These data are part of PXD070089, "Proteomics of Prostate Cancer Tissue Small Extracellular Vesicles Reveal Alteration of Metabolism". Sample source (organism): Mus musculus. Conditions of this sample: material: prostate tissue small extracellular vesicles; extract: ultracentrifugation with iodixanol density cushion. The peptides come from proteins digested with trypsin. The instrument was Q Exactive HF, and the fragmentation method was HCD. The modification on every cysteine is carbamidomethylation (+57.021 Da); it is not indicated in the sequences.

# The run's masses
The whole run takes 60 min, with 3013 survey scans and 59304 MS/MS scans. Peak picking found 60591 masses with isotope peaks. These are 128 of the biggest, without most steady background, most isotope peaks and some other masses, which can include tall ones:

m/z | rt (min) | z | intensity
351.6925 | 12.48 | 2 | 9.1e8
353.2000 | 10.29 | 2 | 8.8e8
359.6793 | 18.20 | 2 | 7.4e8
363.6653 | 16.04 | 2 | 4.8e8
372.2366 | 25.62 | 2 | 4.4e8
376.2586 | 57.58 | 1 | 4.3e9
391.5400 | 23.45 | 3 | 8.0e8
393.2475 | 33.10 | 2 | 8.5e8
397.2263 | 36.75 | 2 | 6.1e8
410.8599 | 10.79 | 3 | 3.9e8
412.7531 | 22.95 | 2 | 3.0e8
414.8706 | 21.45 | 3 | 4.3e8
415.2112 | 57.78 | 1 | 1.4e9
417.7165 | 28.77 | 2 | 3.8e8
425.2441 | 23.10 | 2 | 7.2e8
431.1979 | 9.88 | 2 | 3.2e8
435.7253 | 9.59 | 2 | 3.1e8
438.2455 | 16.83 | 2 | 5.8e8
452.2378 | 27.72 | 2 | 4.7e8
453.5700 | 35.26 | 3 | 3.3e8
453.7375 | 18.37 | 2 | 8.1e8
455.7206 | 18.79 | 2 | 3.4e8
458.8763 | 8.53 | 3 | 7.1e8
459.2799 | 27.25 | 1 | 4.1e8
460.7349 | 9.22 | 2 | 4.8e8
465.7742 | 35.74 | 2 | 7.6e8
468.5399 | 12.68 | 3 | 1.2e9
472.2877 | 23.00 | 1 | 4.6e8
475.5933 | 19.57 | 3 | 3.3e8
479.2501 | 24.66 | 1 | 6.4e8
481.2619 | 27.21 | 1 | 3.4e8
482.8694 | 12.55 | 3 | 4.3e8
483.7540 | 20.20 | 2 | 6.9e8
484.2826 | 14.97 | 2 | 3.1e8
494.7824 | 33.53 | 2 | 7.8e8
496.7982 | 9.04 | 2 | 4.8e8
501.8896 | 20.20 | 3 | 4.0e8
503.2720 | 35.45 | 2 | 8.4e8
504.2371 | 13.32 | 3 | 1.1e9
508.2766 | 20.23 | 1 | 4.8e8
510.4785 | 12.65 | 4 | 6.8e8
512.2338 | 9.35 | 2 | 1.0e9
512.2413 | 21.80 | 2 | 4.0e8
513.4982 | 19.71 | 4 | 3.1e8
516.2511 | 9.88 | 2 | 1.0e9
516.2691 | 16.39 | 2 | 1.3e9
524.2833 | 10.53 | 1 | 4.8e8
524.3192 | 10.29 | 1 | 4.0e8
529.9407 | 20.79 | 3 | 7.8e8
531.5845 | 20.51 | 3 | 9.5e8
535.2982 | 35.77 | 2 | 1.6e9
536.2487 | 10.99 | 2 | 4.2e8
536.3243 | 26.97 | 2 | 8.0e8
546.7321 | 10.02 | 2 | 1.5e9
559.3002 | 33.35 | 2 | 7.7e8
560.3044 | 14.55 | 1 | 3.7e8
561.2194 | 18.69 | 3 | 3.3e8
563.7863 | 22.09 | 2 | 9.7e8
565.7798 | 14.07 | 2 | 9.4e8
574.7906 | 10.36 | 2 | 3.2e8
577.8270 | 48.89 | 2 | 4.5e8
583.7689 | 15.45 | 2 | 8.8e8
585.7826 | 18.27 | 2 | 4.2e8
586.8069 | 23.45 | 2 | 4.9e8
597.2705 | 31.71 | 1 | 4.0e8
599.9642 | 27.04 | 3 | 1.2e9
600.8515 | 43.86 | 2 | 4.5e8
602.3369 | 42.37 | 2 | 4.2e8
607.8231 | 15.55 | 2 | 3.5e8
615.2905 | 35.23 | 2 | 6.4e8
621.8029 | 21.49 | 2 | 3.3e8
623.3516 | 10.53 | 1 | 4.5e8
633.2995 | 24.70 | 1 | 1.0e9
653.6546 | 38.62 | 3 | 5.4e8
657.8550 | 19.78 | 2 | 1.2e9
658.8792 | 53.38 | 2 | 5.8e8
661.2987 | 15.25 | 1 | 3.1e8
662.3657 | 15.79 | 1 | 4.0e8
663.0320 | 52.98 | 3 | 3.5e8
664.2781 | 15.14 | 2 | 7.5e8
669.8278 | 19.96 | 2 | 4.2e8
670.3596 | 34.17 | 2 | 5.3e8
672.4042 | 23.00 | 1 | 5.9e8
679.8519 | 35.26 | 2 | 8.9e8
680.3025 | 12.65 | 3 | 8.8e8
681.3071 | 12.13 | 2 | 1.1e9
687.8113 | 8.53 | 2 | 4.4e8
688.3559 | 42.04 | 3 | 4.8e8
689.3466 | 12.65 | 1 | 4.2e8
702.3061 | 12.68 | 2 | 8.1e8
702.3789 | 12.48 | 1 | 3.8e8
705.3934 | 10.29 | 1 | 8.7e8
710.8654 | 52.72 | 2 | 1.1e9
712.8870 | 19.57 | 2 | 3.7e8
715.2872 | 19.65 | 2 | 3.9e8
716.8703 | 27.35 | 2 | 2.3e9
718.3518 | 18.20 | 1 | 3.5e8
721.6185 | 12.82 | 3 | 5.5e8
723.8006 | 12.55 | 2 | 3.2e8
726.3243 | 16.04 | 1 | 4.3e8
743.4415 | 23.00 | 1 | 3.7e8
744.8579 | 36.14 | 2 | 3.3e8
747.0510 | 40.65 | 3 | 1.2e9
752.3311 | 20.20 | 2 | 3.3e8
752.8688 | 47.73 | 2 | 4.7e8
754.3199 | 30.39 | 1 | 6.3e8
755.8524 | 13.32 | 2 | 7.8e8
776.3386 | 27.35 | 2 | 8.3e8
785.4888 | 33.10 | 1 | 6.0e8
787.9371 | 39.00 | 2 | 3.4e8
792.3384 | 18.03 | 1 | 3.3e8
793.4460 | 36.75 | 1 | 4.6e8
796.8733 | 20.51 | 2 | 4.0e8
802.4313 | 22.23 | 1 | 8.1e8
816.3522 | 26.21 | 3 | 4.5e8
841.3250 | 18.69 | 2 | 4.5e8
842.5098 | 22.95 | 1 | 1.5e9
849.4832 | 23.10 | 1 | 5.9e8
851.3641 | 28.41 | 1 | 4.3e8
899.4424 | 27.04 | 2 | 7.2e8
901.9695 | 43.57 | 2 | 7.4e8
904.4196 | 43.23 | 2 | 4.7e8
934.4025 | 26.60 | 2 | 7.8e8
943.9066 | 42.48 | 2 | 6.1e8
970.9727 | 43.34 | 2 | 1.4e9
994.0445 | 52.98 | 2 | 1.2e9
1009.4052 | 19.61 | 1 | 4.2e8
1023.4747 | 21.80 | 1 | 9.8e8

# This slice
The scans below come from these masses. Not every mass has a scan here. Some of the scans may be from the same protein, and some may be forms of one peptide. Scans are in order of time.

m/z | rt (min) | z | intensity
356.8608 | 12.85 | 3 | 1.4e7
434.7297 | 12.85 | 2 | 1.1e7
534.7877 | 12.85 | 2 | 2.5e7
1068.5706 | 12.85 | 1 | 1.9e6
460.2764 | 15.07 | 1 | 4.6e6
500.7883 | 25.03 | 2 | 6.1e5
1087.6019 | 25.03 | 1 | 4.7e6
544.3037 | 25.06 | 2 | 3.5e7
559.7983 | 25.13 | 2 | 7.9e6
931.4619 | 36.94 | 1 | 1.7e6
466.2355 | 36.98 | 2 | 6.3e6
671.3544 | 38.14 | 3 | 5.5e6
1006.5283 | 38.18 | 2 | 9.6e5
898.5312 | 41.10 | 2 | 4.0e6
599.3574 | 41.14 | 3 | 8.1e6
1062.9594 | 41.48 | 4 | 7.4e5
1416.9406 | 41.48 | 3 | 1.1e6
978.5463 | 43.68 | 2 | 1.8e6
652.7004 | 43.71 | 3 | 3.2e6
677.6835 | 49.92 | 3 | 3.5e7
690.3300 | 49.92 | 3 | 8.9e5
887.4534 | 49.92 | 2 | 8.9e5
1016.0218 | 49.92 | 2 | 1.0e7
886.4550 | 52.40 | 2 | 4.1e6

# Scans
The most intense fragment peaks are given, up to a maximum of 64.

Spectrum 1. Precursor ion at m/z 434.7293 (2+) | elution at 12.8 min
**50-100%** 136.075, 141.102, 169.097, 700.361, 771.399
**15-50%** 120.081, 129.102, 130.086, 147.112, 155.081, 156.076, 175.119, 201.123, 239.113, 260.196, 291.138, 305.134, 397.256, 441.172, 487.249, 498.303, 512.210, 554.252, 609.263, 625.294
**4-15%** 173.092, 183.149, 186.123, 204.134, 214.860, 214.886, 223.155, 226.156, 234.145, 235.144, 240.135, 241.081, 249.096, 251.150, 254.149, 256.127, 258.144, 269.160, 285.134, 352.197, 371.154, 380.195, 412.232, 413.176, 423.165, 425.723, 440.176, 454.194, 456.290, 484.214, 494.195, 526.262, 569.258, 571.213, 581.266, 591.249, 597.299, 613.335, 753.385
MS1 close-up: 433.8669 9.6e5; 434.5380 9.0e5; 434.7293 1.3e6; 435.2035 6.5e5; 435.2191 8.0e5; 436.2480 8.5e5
Peptide candidates:
#1 PASDTHLK | 0.99
Explained peaks: 129.10 is y1-H2O | 130.09 is y1-NH3 | 141.10 is a2 | 147.11 is y1 | 169.10 is b2 | 223.16 is int HL-CO | 239.11 is int TH | 251.15 is int HL | 256.13 is b3 | 260.20 is y2 | 305.13 is b6^2 | 352.20 is int THL | 371.15 is b4 | 397.26 is y3 | 425.72 is parent-H2O^2 | 441.17 is int SDTH | 454.19 is b5-H2O | 498.30 is y4 | 581.27 is a6 | 591.25 is b6-H2O | 609.26 is b6 | 613.34 is y5 | 700.36 is y6 | 753.39 is y7-H2O | 771.40 is y7

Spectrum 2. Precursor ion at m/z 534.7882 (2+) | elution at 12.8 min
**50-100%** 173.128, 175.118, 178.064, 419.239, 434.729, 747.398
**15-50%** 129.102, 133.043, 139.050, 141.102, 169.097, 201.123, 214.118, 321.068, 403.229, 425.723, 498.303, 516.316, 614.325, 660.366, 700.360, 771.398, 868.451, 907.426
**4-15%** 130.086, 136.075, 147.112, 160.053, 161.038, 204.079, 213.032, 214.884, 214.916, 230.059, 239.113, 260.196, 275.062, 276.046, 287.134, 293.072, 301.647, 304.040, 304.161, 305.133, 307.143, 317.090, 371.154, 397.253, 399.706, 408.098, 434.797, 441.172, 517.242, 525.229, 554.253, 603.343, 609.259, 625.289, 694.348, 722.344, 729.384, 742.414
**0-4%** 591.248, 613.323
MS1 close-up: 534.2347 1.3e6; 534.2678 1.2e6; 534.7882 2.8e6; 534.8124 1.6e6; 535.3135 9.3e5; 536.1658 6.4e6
Relative to scan 1, this peptide measures about 200.12 Da heavier. The two peak together, so the shorter may have broken off the longer in the ion source. Shared peaks include scan 1's y1, y2, y3, y4, y5, y6 and y7.
Peptide candidates:
#1 SLPASDTHLK | 0.99
Explained peaks: 129.10 is y1-H2O | 130.09 is y1-NH3 | 147.11 is y1 | 173.13 is a2 | 201.12 is b2 | 260.20 is y2 | 371.15 is int PASD | 397.25 is y3 | 425.72 is y8-H2O^2 | 434.73 is y8^2 | 441.17 is int SDTH | 498.30 is y4 | 609.26 is int PASDTH | 613.32 is y5 | 700.36 is y6 | 771.40 is y7 | 868.45 is y8

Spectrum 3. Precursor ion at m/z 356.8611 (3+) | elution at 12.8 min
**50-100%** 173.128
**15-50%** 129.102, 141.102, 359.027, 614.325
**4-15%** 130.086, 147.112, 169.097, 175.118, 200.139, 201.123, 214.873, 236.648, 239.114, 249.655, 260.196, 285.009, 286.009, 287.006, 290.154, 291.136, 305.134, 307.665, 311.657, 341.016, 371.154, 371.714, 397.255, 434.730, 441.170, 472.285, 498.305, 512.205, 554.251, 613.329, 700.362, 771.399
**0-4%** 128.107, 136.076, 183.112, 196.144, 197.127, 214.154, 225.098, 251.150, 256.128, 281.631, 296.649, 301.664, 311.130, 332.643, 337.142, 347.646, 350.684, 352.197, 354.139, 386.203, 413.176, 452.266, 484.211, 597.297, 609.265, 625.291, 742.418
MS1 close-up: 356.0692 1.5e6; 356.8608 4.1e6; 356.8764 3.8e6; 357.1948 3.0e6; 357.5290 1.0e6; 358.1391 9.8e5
Same neutral mass as scan 2, in a different charge state and at about the same time. Recurring here: that scan's y1, y2, y3, y4, y5, y6, y7 and y8^2.
Peptide candidates:
#1 SLPASDTHLK | 0.99
Explained peaks: 129.10 is y1-H2O | 130.09 is y1-NH3 | 147.11 is y1 | 173.13 is a2 | 183.11 is b2-H2O | 201.12 is b2 | 249.66 is y4^2 | 256.13 is int PAS | 260.20 is y2 | 290.15 is y8^3 | 350.68 is y6^2 | 352.20 is int THL | 354.14 is int DTH | 371.15 is int PASD | 386.20 is y7^2 | 397.26 is y3 | 434.73 is y8^2 | 441.17 is int SDTH | 498.31 is y4 | 609.27 is int PASDTH | 613.33 is y5 | 700.36 is y6 | 771.40 is y7

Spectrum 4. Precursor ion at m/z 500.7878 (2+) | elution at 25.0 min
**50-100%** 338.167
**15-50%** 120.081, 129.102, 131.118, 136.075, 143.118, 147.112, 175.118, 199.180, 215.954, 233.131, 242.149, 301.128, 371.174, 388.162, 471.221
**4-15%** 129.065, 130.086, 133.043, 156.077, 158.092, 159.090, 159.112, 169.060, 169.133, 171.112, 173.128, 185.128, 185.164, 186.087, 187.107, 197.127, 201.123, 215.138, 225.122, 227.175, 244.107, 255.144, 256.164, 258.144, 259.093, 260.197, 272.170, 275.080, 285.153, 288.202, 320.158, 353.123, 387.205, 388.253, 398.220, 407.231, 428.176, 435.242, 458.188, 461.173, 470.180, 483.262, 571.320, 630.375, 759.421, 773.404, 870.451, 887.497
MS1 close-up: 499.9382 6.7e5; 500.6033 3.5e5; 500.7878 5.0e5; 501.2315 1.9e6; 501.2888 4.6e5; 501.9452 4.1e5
Peptide candidates:
#1 LQAEIEGLK | 0.35
#2 GQVLLVDEK | 0.15
Explained peaks under the best match: 129.10 is y1-H2O | 130.09 is y1-NH3 | 147.11 is y1 | 225.12 is b2-NH3 | 242.15 is b2 | 260.20 is y2 | 435.24 is y8-H2O^2 | 759.42 is y7 | 870.45 is y8-NH3

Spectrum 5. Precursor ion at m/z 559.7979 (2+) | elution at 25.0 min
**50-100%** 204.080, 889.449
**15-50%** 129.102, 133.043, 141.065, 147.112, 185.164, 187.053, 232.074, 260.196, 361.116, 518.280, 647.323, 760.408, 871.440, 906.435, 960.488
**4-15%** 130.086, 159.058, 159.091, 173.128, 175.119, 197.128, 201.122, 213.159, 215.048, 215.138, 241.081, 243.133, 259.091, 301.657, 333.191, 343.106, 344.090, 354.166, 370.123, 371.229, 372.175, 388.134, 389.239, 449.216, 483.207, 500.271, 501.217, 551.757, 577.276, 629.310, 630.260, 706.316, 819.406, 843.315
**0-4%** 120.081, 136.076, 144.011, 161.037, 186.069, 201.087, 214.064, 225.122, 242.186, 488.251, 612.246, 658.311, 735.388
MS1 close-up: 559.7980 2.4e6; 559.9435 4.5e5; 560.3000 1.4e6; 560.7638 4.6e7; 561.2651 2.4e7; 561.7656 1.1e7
Peptide candidates:
#1 VLSLEQGNMK | 0.90
Explained peaks: 129.10 is y1-H2O | 130.09 is y1-NH3 | 147.11 is y1 | 185.16 is a2 | 213.16 is b2 | 449.22 is y4 | 577.28 is y5 | 706.32 is y6 | 819.41 is y7 | 906.44 is y8

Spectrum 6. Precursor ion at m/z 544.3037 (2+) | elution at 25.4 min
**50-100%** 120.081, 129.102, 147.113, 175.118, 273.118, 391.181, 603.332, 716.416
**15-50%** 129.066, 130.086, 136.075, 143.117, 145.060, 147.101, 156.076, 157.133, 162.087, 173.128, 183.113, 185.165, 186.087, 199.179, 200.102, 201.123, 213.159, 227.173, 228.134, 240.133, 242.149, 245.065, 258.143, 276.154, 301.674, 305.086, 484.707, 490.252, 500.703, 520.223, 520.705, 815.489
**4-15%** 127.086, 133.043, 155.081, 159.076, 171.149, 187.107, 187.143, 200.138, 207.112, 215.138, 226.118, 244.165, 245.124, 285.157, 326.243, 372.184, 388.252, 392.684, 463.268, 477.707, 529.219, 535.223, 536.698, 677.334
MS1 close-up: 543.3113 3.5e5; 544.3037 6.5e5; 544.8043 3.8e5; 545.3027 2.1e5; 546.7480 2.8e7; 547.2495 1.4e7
Peptide candidates:
#1 SGQVLLVDEK | 0.99
Explained peaks: 129.10 is y1-H2O | 130.09 is y1-NH3 | 145.06 is b2 | 147.11 is y1 | 245.12 is a3 | 258.14 is y2-H2O | 273.12 is b3 | 276.15 is y2 | 285.16 is int GQV | 326.24 is int VLL | 372.18 is b4 | 391.18 is y3 | 463.27 is y8-H2O^2 | 490.25 is y4 | 603.33 is y5 | 716.42 is y6 | 815.49 is y7

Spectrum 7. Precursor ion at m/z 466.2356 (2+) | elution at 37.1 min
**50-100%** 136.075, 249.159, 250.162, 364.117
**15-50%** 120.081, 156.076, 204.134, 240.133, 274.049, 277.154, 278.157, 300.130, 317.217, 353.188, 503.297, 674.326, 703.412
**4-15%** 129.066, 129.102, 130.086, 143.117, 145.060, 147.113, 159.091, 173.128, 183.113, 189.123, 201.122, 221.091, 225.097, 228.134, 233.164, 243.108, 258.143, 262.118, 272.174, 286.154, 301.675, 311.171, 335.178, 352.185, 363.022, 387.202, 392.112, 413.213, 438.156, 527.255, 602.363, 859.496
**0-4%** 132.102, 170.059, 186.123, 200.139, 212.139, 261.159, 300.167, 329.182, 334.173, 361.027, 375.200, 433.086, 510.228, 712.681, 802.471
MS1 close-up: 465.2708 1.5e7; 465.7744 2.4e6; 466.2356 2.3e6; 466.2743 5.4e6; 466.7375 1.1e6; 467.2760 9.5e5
Peptide candidates:
#1 GSIFNLGSH | 0.99
Explained peaks: 120.08 is F immonium | 145.06 is b2 | 156.08 is y1 | 225.10 is y2-H2O | 240.13 is b3-H2O | 243.11 is y2 | 258.14 is b3 | 300.13 is y3 | 387.20 is b4-H2O | 413.21 is y4 | 510.23 is y5-NH3 | 527.26 is y5 | 674.33 is y6

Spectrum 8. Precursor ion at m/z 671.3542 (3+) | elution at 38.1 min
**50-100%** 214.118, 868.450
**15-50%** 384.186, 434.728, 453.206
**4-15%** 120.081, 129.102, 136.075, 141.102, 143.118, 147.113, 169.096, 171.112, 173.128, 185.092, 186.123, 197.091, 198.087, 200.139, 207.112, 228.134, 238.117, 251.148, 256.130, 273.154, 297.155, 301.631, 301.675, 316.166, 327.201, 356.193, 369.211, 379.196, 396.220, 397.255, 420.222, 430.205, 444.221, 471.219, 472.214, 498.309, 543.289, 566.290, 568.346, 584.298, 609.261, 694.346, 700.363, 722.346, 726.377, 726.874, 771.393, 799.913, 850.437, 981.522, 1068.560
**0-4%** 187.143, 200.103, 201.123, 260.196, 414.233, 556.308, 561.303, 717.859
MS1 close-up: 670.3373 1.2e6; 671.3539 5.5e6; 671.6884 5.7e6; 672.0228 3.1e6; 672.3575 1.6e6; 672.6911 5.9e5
Against scan 2, the neutral mass is about 943.48 Da heavier. Shared peaks include scan 2's y1, y2, y3, y4, y6, y7, y8 and y8^2.
Peptide candidates:
#1 VNLSFPSAQSLPASDTHLK | 0.99
Explained peaks: 120.08 is F immonium | 129.10 is y1-H2O | 141.10 is int PA-CO | 147.11 is y1 | 169.10 is int PA | 173.13 is int LS-CO | 185.09 is int PS | 186.12 is a2 | 197.09 is b2-NH3 | 200.10 is int AQ | 200.14 is int NL-CO | 201.12 is int LS | 214.12 is b2 | 228.13 is int NL | 238.12 is int PSA-H2O | 251.15 is int HL | 256.13 is int PSA | 260.20 is y2 | 327.20 is b3 | 369.21 is int SLPA | 384.19 is int PSAQ | 396.22 is b4-H2O | 397.26 is y3 | 414.23 is b4 | 434.73 is y8^2 | 471.22 is int PSAQS | 498.31 is y4 | 543.29 is b5-H2O | 561.30 is b5 | 584.30 is int PSAQSL | 609.26 is int PASDTH | 700.36 is y6 | 717.86 is y14-NH3^2 | 726.38 is y14^2 | 726.87 is y14^2 13C | 771.39 is y7 | 799.91 is y15^2 | 850.44 is y8-H2O | 868.45 is y8 | 981.52 is y9 | 1068.56 is y10

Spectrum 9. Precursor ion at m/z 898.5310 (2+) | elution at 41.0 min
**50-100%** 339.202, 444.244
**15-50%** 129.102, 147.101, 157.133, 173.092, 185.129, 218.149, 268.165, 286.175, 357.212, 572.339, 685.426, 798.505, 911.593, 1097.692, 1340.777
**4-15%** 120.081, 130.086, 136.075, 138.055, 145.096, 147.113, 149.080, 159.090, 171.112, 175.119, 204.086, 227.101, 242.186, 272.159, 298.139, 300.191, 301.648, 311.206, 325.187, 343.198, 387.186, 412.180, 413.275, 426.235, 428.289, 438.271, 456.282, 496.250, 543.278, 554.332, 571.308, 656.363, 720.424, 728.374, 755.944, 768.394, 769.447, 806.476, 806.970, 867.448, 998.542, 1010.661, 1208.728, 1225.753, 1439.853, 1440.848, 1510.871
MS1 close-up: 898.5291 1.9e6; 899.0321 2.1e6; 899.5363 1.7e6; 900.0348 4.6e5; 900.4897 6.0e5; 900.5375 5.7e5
Peptide candidates:
#1 ALTAVDQSVLLLKPEAK | 0.99
Explained peaks: 129.10 is y1-H2O | 130.09 is y1-NH3 | 145.10 is int TA-CO | 147.11 is y1 | 157.13 is a2 | 171.11 is int AV | 173.09 is int TA | 185.13 is b2 | 218.15 is y2 | 227.10 is int PE | 242.19 is int LK | 268.17 is b3-H2O | 272.16 is int TAV | 286.18 is b3 | 298.14 is int PEA | 300.19 is int SVL | 339.20 is b4-H2O | 357.21 is b4 | 387.19 is int TAVD | 413.28 is int SVLL | 426.24 is y4-H2O | 428.29 is a5 | 438.27 is b5-H2O | 444.24 is y4 | 456.28 is b5 | 554.33 is y5-H2O | 571.31 is b6 | 572.34 is y5 | 685.43 is y6 | 720.42 is y13^2 | 755.94 is y14^2 | 768.39 is b8-H2O | 798.51 is y7 | 806.48 is y15^2 | 867.45 is b9-H2O | 911.59 is y8 | 998.54 is b10 | 1010.66 is y9 | 1097.69 is y10 | 1208.73 is y11-NH3 | 1225.75 is y11 | 1340.78 is y12 | 1439.85 is y13 | 1440.85 is y13 13C | 1510.87 is y14

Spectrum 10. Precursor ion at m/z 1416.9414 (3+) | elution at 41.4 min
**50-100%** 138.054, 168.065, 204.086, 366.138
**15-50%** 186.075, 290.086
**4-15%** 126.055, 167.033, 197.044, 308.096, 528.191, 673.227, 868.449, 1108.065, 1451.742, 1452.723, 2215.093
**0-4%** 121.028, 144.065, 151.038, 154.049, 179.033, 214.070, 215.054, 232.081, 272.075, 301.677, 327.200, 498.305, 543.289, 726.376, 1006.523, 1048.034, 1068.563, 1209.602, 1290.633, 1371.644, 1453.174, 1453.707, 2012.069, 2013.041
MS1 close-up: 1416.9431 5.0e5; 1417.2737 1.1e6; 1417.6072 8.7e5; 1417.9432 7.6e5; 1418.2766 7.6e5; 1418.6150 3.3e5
Peptide candidates:
#1 VN[+2236.7623]LSFPSAQSLPASDTHLK | 0.90
Explained peaks: 138.05 is ox HexNAc fragment | 144.07 is ox HexNAc fragment | 168.07 is ox HexNAc-2H2O | 186.08 is ox HexNAc-H2O | 204.09 is ox HexNAc | 290.09 is ox NeuGc-H2O | 308.10 is ox NeuGc | 327.20 is b3 | 366.14 is ox HexHexNAc | 498.31 is y4 | 528.19 is ox Hex2HexNAc | 543.29 is b5-H2O | 726.38 is y14^2 | 868.45 is y8 | 1006.52 is Y0^2 | 1068.56 is y10 | 1108.07 is Y1^2 | 1209.60 is Y2^2 | 1290.63 is Y3^2 | 1371.64 is Y4^2 | 1451.74 is y14

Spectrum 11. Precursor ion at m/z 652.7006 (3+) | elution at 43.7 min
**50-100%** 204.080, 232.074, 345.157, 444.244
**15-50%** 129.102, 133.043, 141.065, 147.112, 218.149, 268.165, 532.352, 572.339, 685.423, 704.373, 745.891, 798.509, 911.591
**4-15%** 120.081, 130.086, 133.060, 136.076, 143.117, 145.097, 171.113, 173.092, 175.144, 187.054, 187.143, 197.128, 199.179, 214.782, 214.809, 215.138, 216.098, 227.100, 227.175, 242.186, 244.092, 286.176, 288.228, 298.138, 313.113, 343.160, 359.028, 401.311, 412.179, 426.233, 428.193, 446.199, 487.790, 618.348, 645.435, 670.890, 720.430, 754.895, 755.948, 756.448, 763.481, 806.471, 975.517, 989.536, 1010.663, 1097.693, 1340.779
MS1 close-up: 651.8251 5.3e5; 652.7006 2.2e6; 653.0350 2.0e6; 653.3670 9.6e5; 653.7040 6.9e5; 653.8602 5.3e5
Compared with scan 9, the neutral mass is about 160.03 Da heavier. Shared peaks include scan 9's y7, y8, y9, y10, y12, y13^2, y14^2 and y15^2. Shifted by that mass: scan 9's b2 to 345.16 (b3 here), b3 to 446.20 (b4 here).
Peptide candidates:
#1 CALTAVDQSVLLLKPEAK | 0.99
Explained peaks: 129.10 is y1-H2O | 130.09 is y1-NH3 | 133.04 is a1 | 143.12 is int AV-CO | 145.10 is int TA-CO | 147.11 is y1 | 171.11 is int AV | 173.09 is int TA | 187.14 is int LT-CO | 197.13 is int LT-H2O | 199.18 is int LL-CO | 204.08 is a2 | 215.14 is int LT | 216.10 is int QS | 218.15 is y2 | 227.10 is int PE | 227.18 is int LL | 232.07 is b2 | 242.19 is int LK | 244.09 is int DQ | 268.17 is int ALT-H2O | 286.18 is int ALT | 298.14 is int PEA | 343.16 is int VDQ | 345.16 is b3 | 426.23 is y4-H2O | 428.19 is b4-H2O | 444.24 is y4 | 446.20 is b4 | 572.34 is y5 | 670.89 is y12^2 | 685.42 is y6 | 720.43 is y13^2 | 755.95 is y14^2 | 756.45 is y14^2 13C | 798.51 is y7 | 806.47 is y15^2 | 911.59 is y8 | 1010.66 is y9 | 1097.69 is y10 | 1340.78 is y12

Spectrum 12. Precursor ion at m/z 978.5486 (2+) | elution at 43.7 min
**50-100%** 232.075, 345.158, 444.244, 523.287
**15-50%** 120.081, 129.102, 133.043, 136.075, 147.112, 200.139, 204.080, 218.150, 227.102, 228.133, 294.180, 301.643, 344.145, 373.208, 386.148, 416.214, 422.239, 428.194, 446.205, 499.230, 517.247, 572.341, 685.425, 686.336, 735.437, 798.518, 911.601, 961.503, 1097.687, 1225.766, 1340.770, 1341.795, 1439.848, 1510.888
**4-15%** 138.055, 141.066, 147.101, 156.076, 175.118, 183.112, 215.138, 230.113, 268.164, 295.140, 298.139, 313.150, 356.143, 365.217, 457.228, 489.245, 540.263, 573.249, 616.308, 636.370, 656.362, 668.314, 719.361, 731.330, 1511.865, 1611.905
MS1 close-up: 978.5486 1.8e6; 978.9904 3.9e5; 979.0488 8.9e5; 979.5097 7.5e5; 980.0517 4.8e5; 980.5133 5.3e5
Same neutral mass as scan 11, at another charge and at about the same time. Recurring here: scan 11's y2, y4, y5, y6, y7, y8, y10 and y12.
Peptide candidates:
#1 CALTAVDQSVLLLKPEAK | 0.99
Explained peaks: 129.10 is y1-H2O | 133.04 is a1 | 147.11 is y1 | 200.14 is y2-H2O | 204.08 is a2 | 215.14 is int LT | 218.15 is y2 | 227.10 is int PE | 232.08 is b2 | 298.14 is int PEA | 345.16 is b3 | 428.19 is b4-H2O | 444.24 is y4 | 446.21 is b4 | 489.25 is a5 | 499.23 is b5-H2O | 517.25 is b5 | 572.34 is y5 | 616.31 is b6 | 685.43 is y6 | 731.33 is b7 | 798.52 is y7 | 911.60 is y8 | 1097.69 is y10 | 1225.77 is y11 | 1340.77 is y12 | 1439.85 is y13 | 1510.89 is y14 | 1611.91 is y15

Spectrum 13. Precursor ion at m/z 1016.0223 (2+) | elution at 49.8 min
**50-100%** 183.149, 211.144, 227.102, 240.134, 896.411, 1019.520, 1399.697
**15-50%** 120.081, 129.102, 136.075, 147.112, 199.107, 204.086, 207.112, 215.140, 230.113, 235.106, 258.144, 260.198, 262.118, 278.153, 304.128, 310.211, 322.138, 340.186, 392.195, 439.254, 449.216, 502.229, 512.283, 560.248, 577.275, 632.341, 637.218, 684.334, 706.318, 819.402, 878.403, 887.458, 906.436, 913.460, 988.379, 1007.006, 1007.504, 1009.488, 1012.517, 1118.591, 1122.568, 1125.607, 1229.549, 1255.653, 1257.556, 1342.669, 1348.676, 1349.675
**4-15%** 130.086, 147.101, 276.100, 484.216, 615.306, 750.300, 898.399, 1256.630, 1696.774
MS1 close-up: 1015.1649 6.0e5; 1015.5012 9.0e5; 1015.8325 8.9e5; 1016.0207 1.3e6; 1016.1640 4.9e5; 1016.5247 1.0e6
Relative to scan 5, this peptide measures about 912.45 Da heavier. Recurring here: that scan's y1, y4, y5, y6, y7 and y8. Shifted by that mass: that scan's b2 to 1125.61 (b11 here).
Peptide candidates:
#1 GSIFNLGSHVLSLEQGNMK | 0.99
Explained peaks: 120.08 is F immonium | 129.10 is y1-H2O | 130.09 is y1-NH3 | 147.11 is y1 | 240.13 is b3-H2O | 258.14 is b3 | 262.12 is int FN | 278.15 is y2 | 392.20 is y3 | 449.22 is y4 | 502.23 is b5-NH3 | 560.25 is y5-NH3 | 577.28 is y5 | 615.31 is b6-NH3 | 632.34 is b6 | 706.32 is y6 | 819.40 is y7 | 887.46 is y16^2 | 896.41 is b9-NH3 | 906.44 is y8 | 913.46 is b9 | 1007.01 is parent-H2O^2 | 1007.50 is parent-NH3^2 | 1012.52 is b10 | 1019.52 is y9 | 1118.59 is y10 | 1125.61 is b11 | 1255.65 is y11 | 1342.67 is y12 | 1399.70 is y13

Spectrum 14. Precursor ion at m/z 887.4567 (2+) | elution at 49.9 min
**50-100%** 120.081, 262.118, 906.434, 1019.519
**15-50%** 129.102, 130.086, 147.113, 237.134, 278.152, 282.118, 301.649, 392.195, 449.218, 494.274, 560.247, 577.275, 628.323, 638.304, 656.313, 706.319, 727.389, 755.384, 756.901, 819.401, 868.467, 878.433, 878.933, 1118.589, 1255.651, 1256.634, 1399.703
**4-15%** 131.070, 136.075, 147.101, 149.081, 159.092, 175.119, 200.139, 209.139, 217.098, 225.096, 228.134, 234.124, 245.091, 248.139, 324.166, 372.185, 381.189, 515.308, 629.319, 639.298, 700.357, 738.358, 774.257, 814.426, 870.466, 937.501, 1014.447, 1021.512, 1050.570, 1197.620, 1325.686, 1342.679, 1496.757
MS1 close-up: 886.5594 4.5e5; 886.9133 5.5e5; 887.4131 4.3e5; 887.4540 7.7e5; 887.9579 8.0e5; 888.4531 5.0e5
Compared with scan 13, this peptide measures about 257.13 Da lighter. The two peak together, so the shorter may have broken off the longer in the ion source. Shared peaks include that scan's y6, y7, y8, y9, y10, y11, y12 and y13. Moved by the same mass: scan 13's b9 to 656.31 (b6 here), b10 to 755.38 (b7 here), b11 to 868.47 (b8 here).
Peptide candidates:
#1 FNLGSHVLSLEQGNMK | 0.99
Explained peaks: 120.08 is F immonium | 129.10 is y1-H2O | 130.09 is y1-NH3 | 147.11 is y1 | 200.14 is int NL-CO | 209.14 is int HV-CO | 225.10 is int SH | 228.13 is int NL | 234.12 is a2 | 237.13 is int HV | 245.09 is b2-NH3 | 262.12 is b2 | 278.15 is y2 | 282.12 is int GSH | 324.17 is int SHV | 372.19 is int NLGS | 381.19 is int GSHV | 392.20 is y3 | 449.22 is y4 | 560.25 is y5-NH3 | 577.28 is y5 | 628.32 is y11^2 | 638.30 is b6-H2O | 656.31 is b6 | 700.36 is y13^2 | 706.32 is y6 | 727.39 is a7 | 738.36 is b7-NH3 | 755.38 is b7 | 756.90 is y14^2 | 819.40 is y7 | 868.47 is b8 | 878.93 is parent-NH3^2 | 906.43 is y8 | 1019.52 is y9 | 1050.57 is b10-H2O | 1118.59 is y10 | 1197.62 is b11 | 1255.65 is y11 | 1325.69 is b12 | 1342.68 is y12 | 1399.70 is y13 | 1496.76 is b14

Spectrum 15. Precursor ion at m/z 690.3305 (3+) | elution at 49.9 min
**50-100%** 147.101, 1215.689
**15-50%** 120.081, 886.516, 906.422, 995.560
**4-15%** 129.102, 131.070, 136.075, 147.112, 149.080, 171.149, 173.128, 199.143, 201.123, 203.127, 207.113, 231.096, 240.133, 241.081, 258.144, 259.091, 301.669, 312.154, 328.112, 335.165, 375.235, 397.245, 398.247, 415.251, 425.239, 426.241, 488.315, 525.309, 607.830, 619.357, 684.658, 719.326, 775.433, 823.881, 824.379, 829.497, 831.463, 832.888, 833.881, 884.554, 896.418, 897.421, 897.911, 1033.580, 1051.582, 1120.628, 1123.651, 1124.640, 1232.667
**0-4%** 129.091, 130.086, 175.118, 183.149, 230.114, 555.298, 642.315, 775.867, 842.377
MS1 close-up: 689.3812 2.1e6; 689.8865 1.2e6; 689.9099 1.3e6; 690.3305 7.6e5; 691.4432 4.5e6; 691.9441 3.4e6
Peptide candidates:
#1 GSIFNLGSHVLSLEQGNMK and a calcium ion in place of two protons (+37.947 Da), position not fixed by the fragments | 0.40
Explained peaks: 120.08 is F immonium | 129.10 is y1-H2O | 130.09 is y1-NH3 | 147.11 is y1 | 240.13 is b3-H2O | 258.14 is b3 | 642.32 is y17^3 | 684.66 is parent-NH3^3 | 719.33 is y13^2 | 775.87 is y14^2 | 823.88 is y15-H2O^2 | 824.38 is y15-NH3^2 | 832.89 is y15^2 | 896.42 is b17^2 | 897.42 is y16-H2O^2 | 897.91 is y16-NH3^2 | 906.42 is y16^2

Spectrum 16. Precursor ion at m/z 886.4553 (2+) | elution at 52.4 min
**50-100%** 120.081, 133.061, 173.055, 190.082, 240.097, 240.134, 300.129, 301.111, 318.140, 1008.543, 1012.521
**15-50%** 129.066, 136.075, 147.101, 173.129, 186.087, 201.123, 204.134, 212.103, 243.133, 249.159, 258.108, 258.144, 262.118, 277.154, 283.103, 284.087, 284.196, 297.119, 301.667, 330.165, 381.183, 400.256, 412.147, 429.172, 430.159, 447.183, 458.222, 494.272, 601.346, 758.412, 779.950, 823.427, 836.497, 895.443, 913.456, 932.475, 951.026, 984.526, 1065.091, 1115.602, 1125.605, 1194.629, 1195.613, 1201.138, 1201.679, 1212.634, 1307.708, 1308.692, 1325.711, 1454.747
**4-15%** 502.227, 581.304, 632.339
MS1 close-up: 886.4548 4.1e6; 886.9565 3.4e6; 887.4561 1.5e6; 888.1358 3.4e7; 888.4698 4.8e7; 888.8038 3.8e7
Against scan 13, this peptide measures about 259.13 Da lighter. Recurring here: scan 13's b3, b6, b9, b10 and b11. Moved by the same mass: scan 13's y3 to 133.06 (y1 here), y4 to 190.08 (y2 here), y5 to 318.14 (y3 here), y6 to 447.18 (y4 here).
Peptide candidates:
#1 GSIFNLGSHVLSLEQGN | 0.99
Explained peaks: 120.08 is F immonium | 133.06 is y1 | 173.06 is y2-NH3 | 173.13 is int SI-CO | 186.09 is int QG | 190.08 is y2 | 201.12 is int SI | 240.10 is int EQ-H2O | 240.13 is b3-H2O | 243.13 is int LE | 258.11 is int EQ | 258.14 is b3 | 262.12 is int FN | 300.13 is y3-H2O | 301.11 is y3-NH3 | 318.14 is y3 | 330.17 is int SLE | 429.17 is y4-H2O | 430.16 is y4-NH3 | 447.18 is y4 | 458.22 is int SLEQ | 502.23 is b5-NH3 | 632.34 is b6 | 895.44 is b9-H2O | 913.46 is b9 | 984.53 is a10 | 1012.52 is b10 | 1125.61 is b11 | 1194.63 is b12-H2O | 1195.61 is b12-NH3 | 1212.63 is b12 | 1307.71 is b13-H2O | 1308.69 is b13-NH3 | 1325.71 is b13 | 1454.75 is b14

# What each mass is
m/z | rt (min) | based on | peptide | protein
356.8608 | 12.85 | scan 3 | SLPASDTHLK | Pzp
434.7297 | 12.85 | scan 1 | PASDTHLK | Pzp
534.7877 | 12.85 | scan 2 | SLPASDTHLK | Pzp
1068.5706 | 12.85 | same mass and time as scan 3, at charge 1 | SLPASDTHLK | Pzp
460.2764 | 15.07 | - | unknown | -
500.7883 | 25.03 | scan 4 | LQAEIEGLK (only a guess) | -
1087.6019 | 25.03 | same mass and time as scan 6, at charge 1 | SGQVLLVDEK | Pzp
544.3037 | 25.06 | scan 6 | SGQVLLVDEK | Pzp
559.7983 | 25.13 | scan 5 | VLSLEQGNMK | Pzp
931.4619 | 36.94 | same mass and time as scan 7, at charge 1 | GSIFNLGSH | Pzp
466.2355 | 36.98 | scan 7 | GSIFNLGSH | Pzp
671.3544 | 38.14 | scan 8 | VNLSFPSAQSLPASDTHLK | Pzp
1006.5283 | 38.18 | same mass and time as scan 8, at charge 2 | VNLSFPSAQSLPASDTHLK | Pzp
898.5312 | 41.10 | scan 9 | ALTAVDQSVLLLKPEAK | Pzp
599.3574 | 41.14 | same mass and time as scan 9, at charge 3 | ALTAVDQSVLLLKPEAK | Pzp
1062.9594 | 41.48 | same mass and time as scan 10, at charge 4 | VN[+2236.7623]LSFPSAQSLPASDTHLK | Pzp
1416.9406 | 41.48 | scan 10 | VN[+2236.7623]LSFPSAQSLPASDTHLK | Pzp
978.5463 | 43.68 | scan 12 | CALTAVDQSVLLLKPEAK | Pzp
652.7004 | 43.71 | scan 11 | CALTAVDQSVLLLKPEAK | Pzp
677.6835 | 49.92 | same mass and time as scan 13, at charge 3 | GSIFNLGSHVLSLEQGNMK | Pzp
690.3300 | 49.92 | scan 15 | GSIFNLGSHVLSLEQGNMK and a calcium ion in place of two protons (+37.947 Da), position not fixed by the fragments (only a guess) | Pzp, if the peptide is right
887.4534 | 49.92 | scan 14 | FNLGSHVLSLEQGNMK | Pzp
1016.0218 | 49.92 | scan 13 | GSIFNLGSHVLSLEQGNMK | Pzp
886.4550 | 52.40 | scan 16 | GSIFNLGSHVLSLEQGN | Pzp

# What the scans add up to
- Scans 1, 2, 3, 5, 6, 7, 8, 9, 10, 11, 12, 13, 14 and 16: 11 peptides of Pregnancy zone protein (Pzp, Q61838). These scans cover residues 365-374, 502-520, 567-585 and 594-611 of its 1495 residues. Scan 15 may belong here too.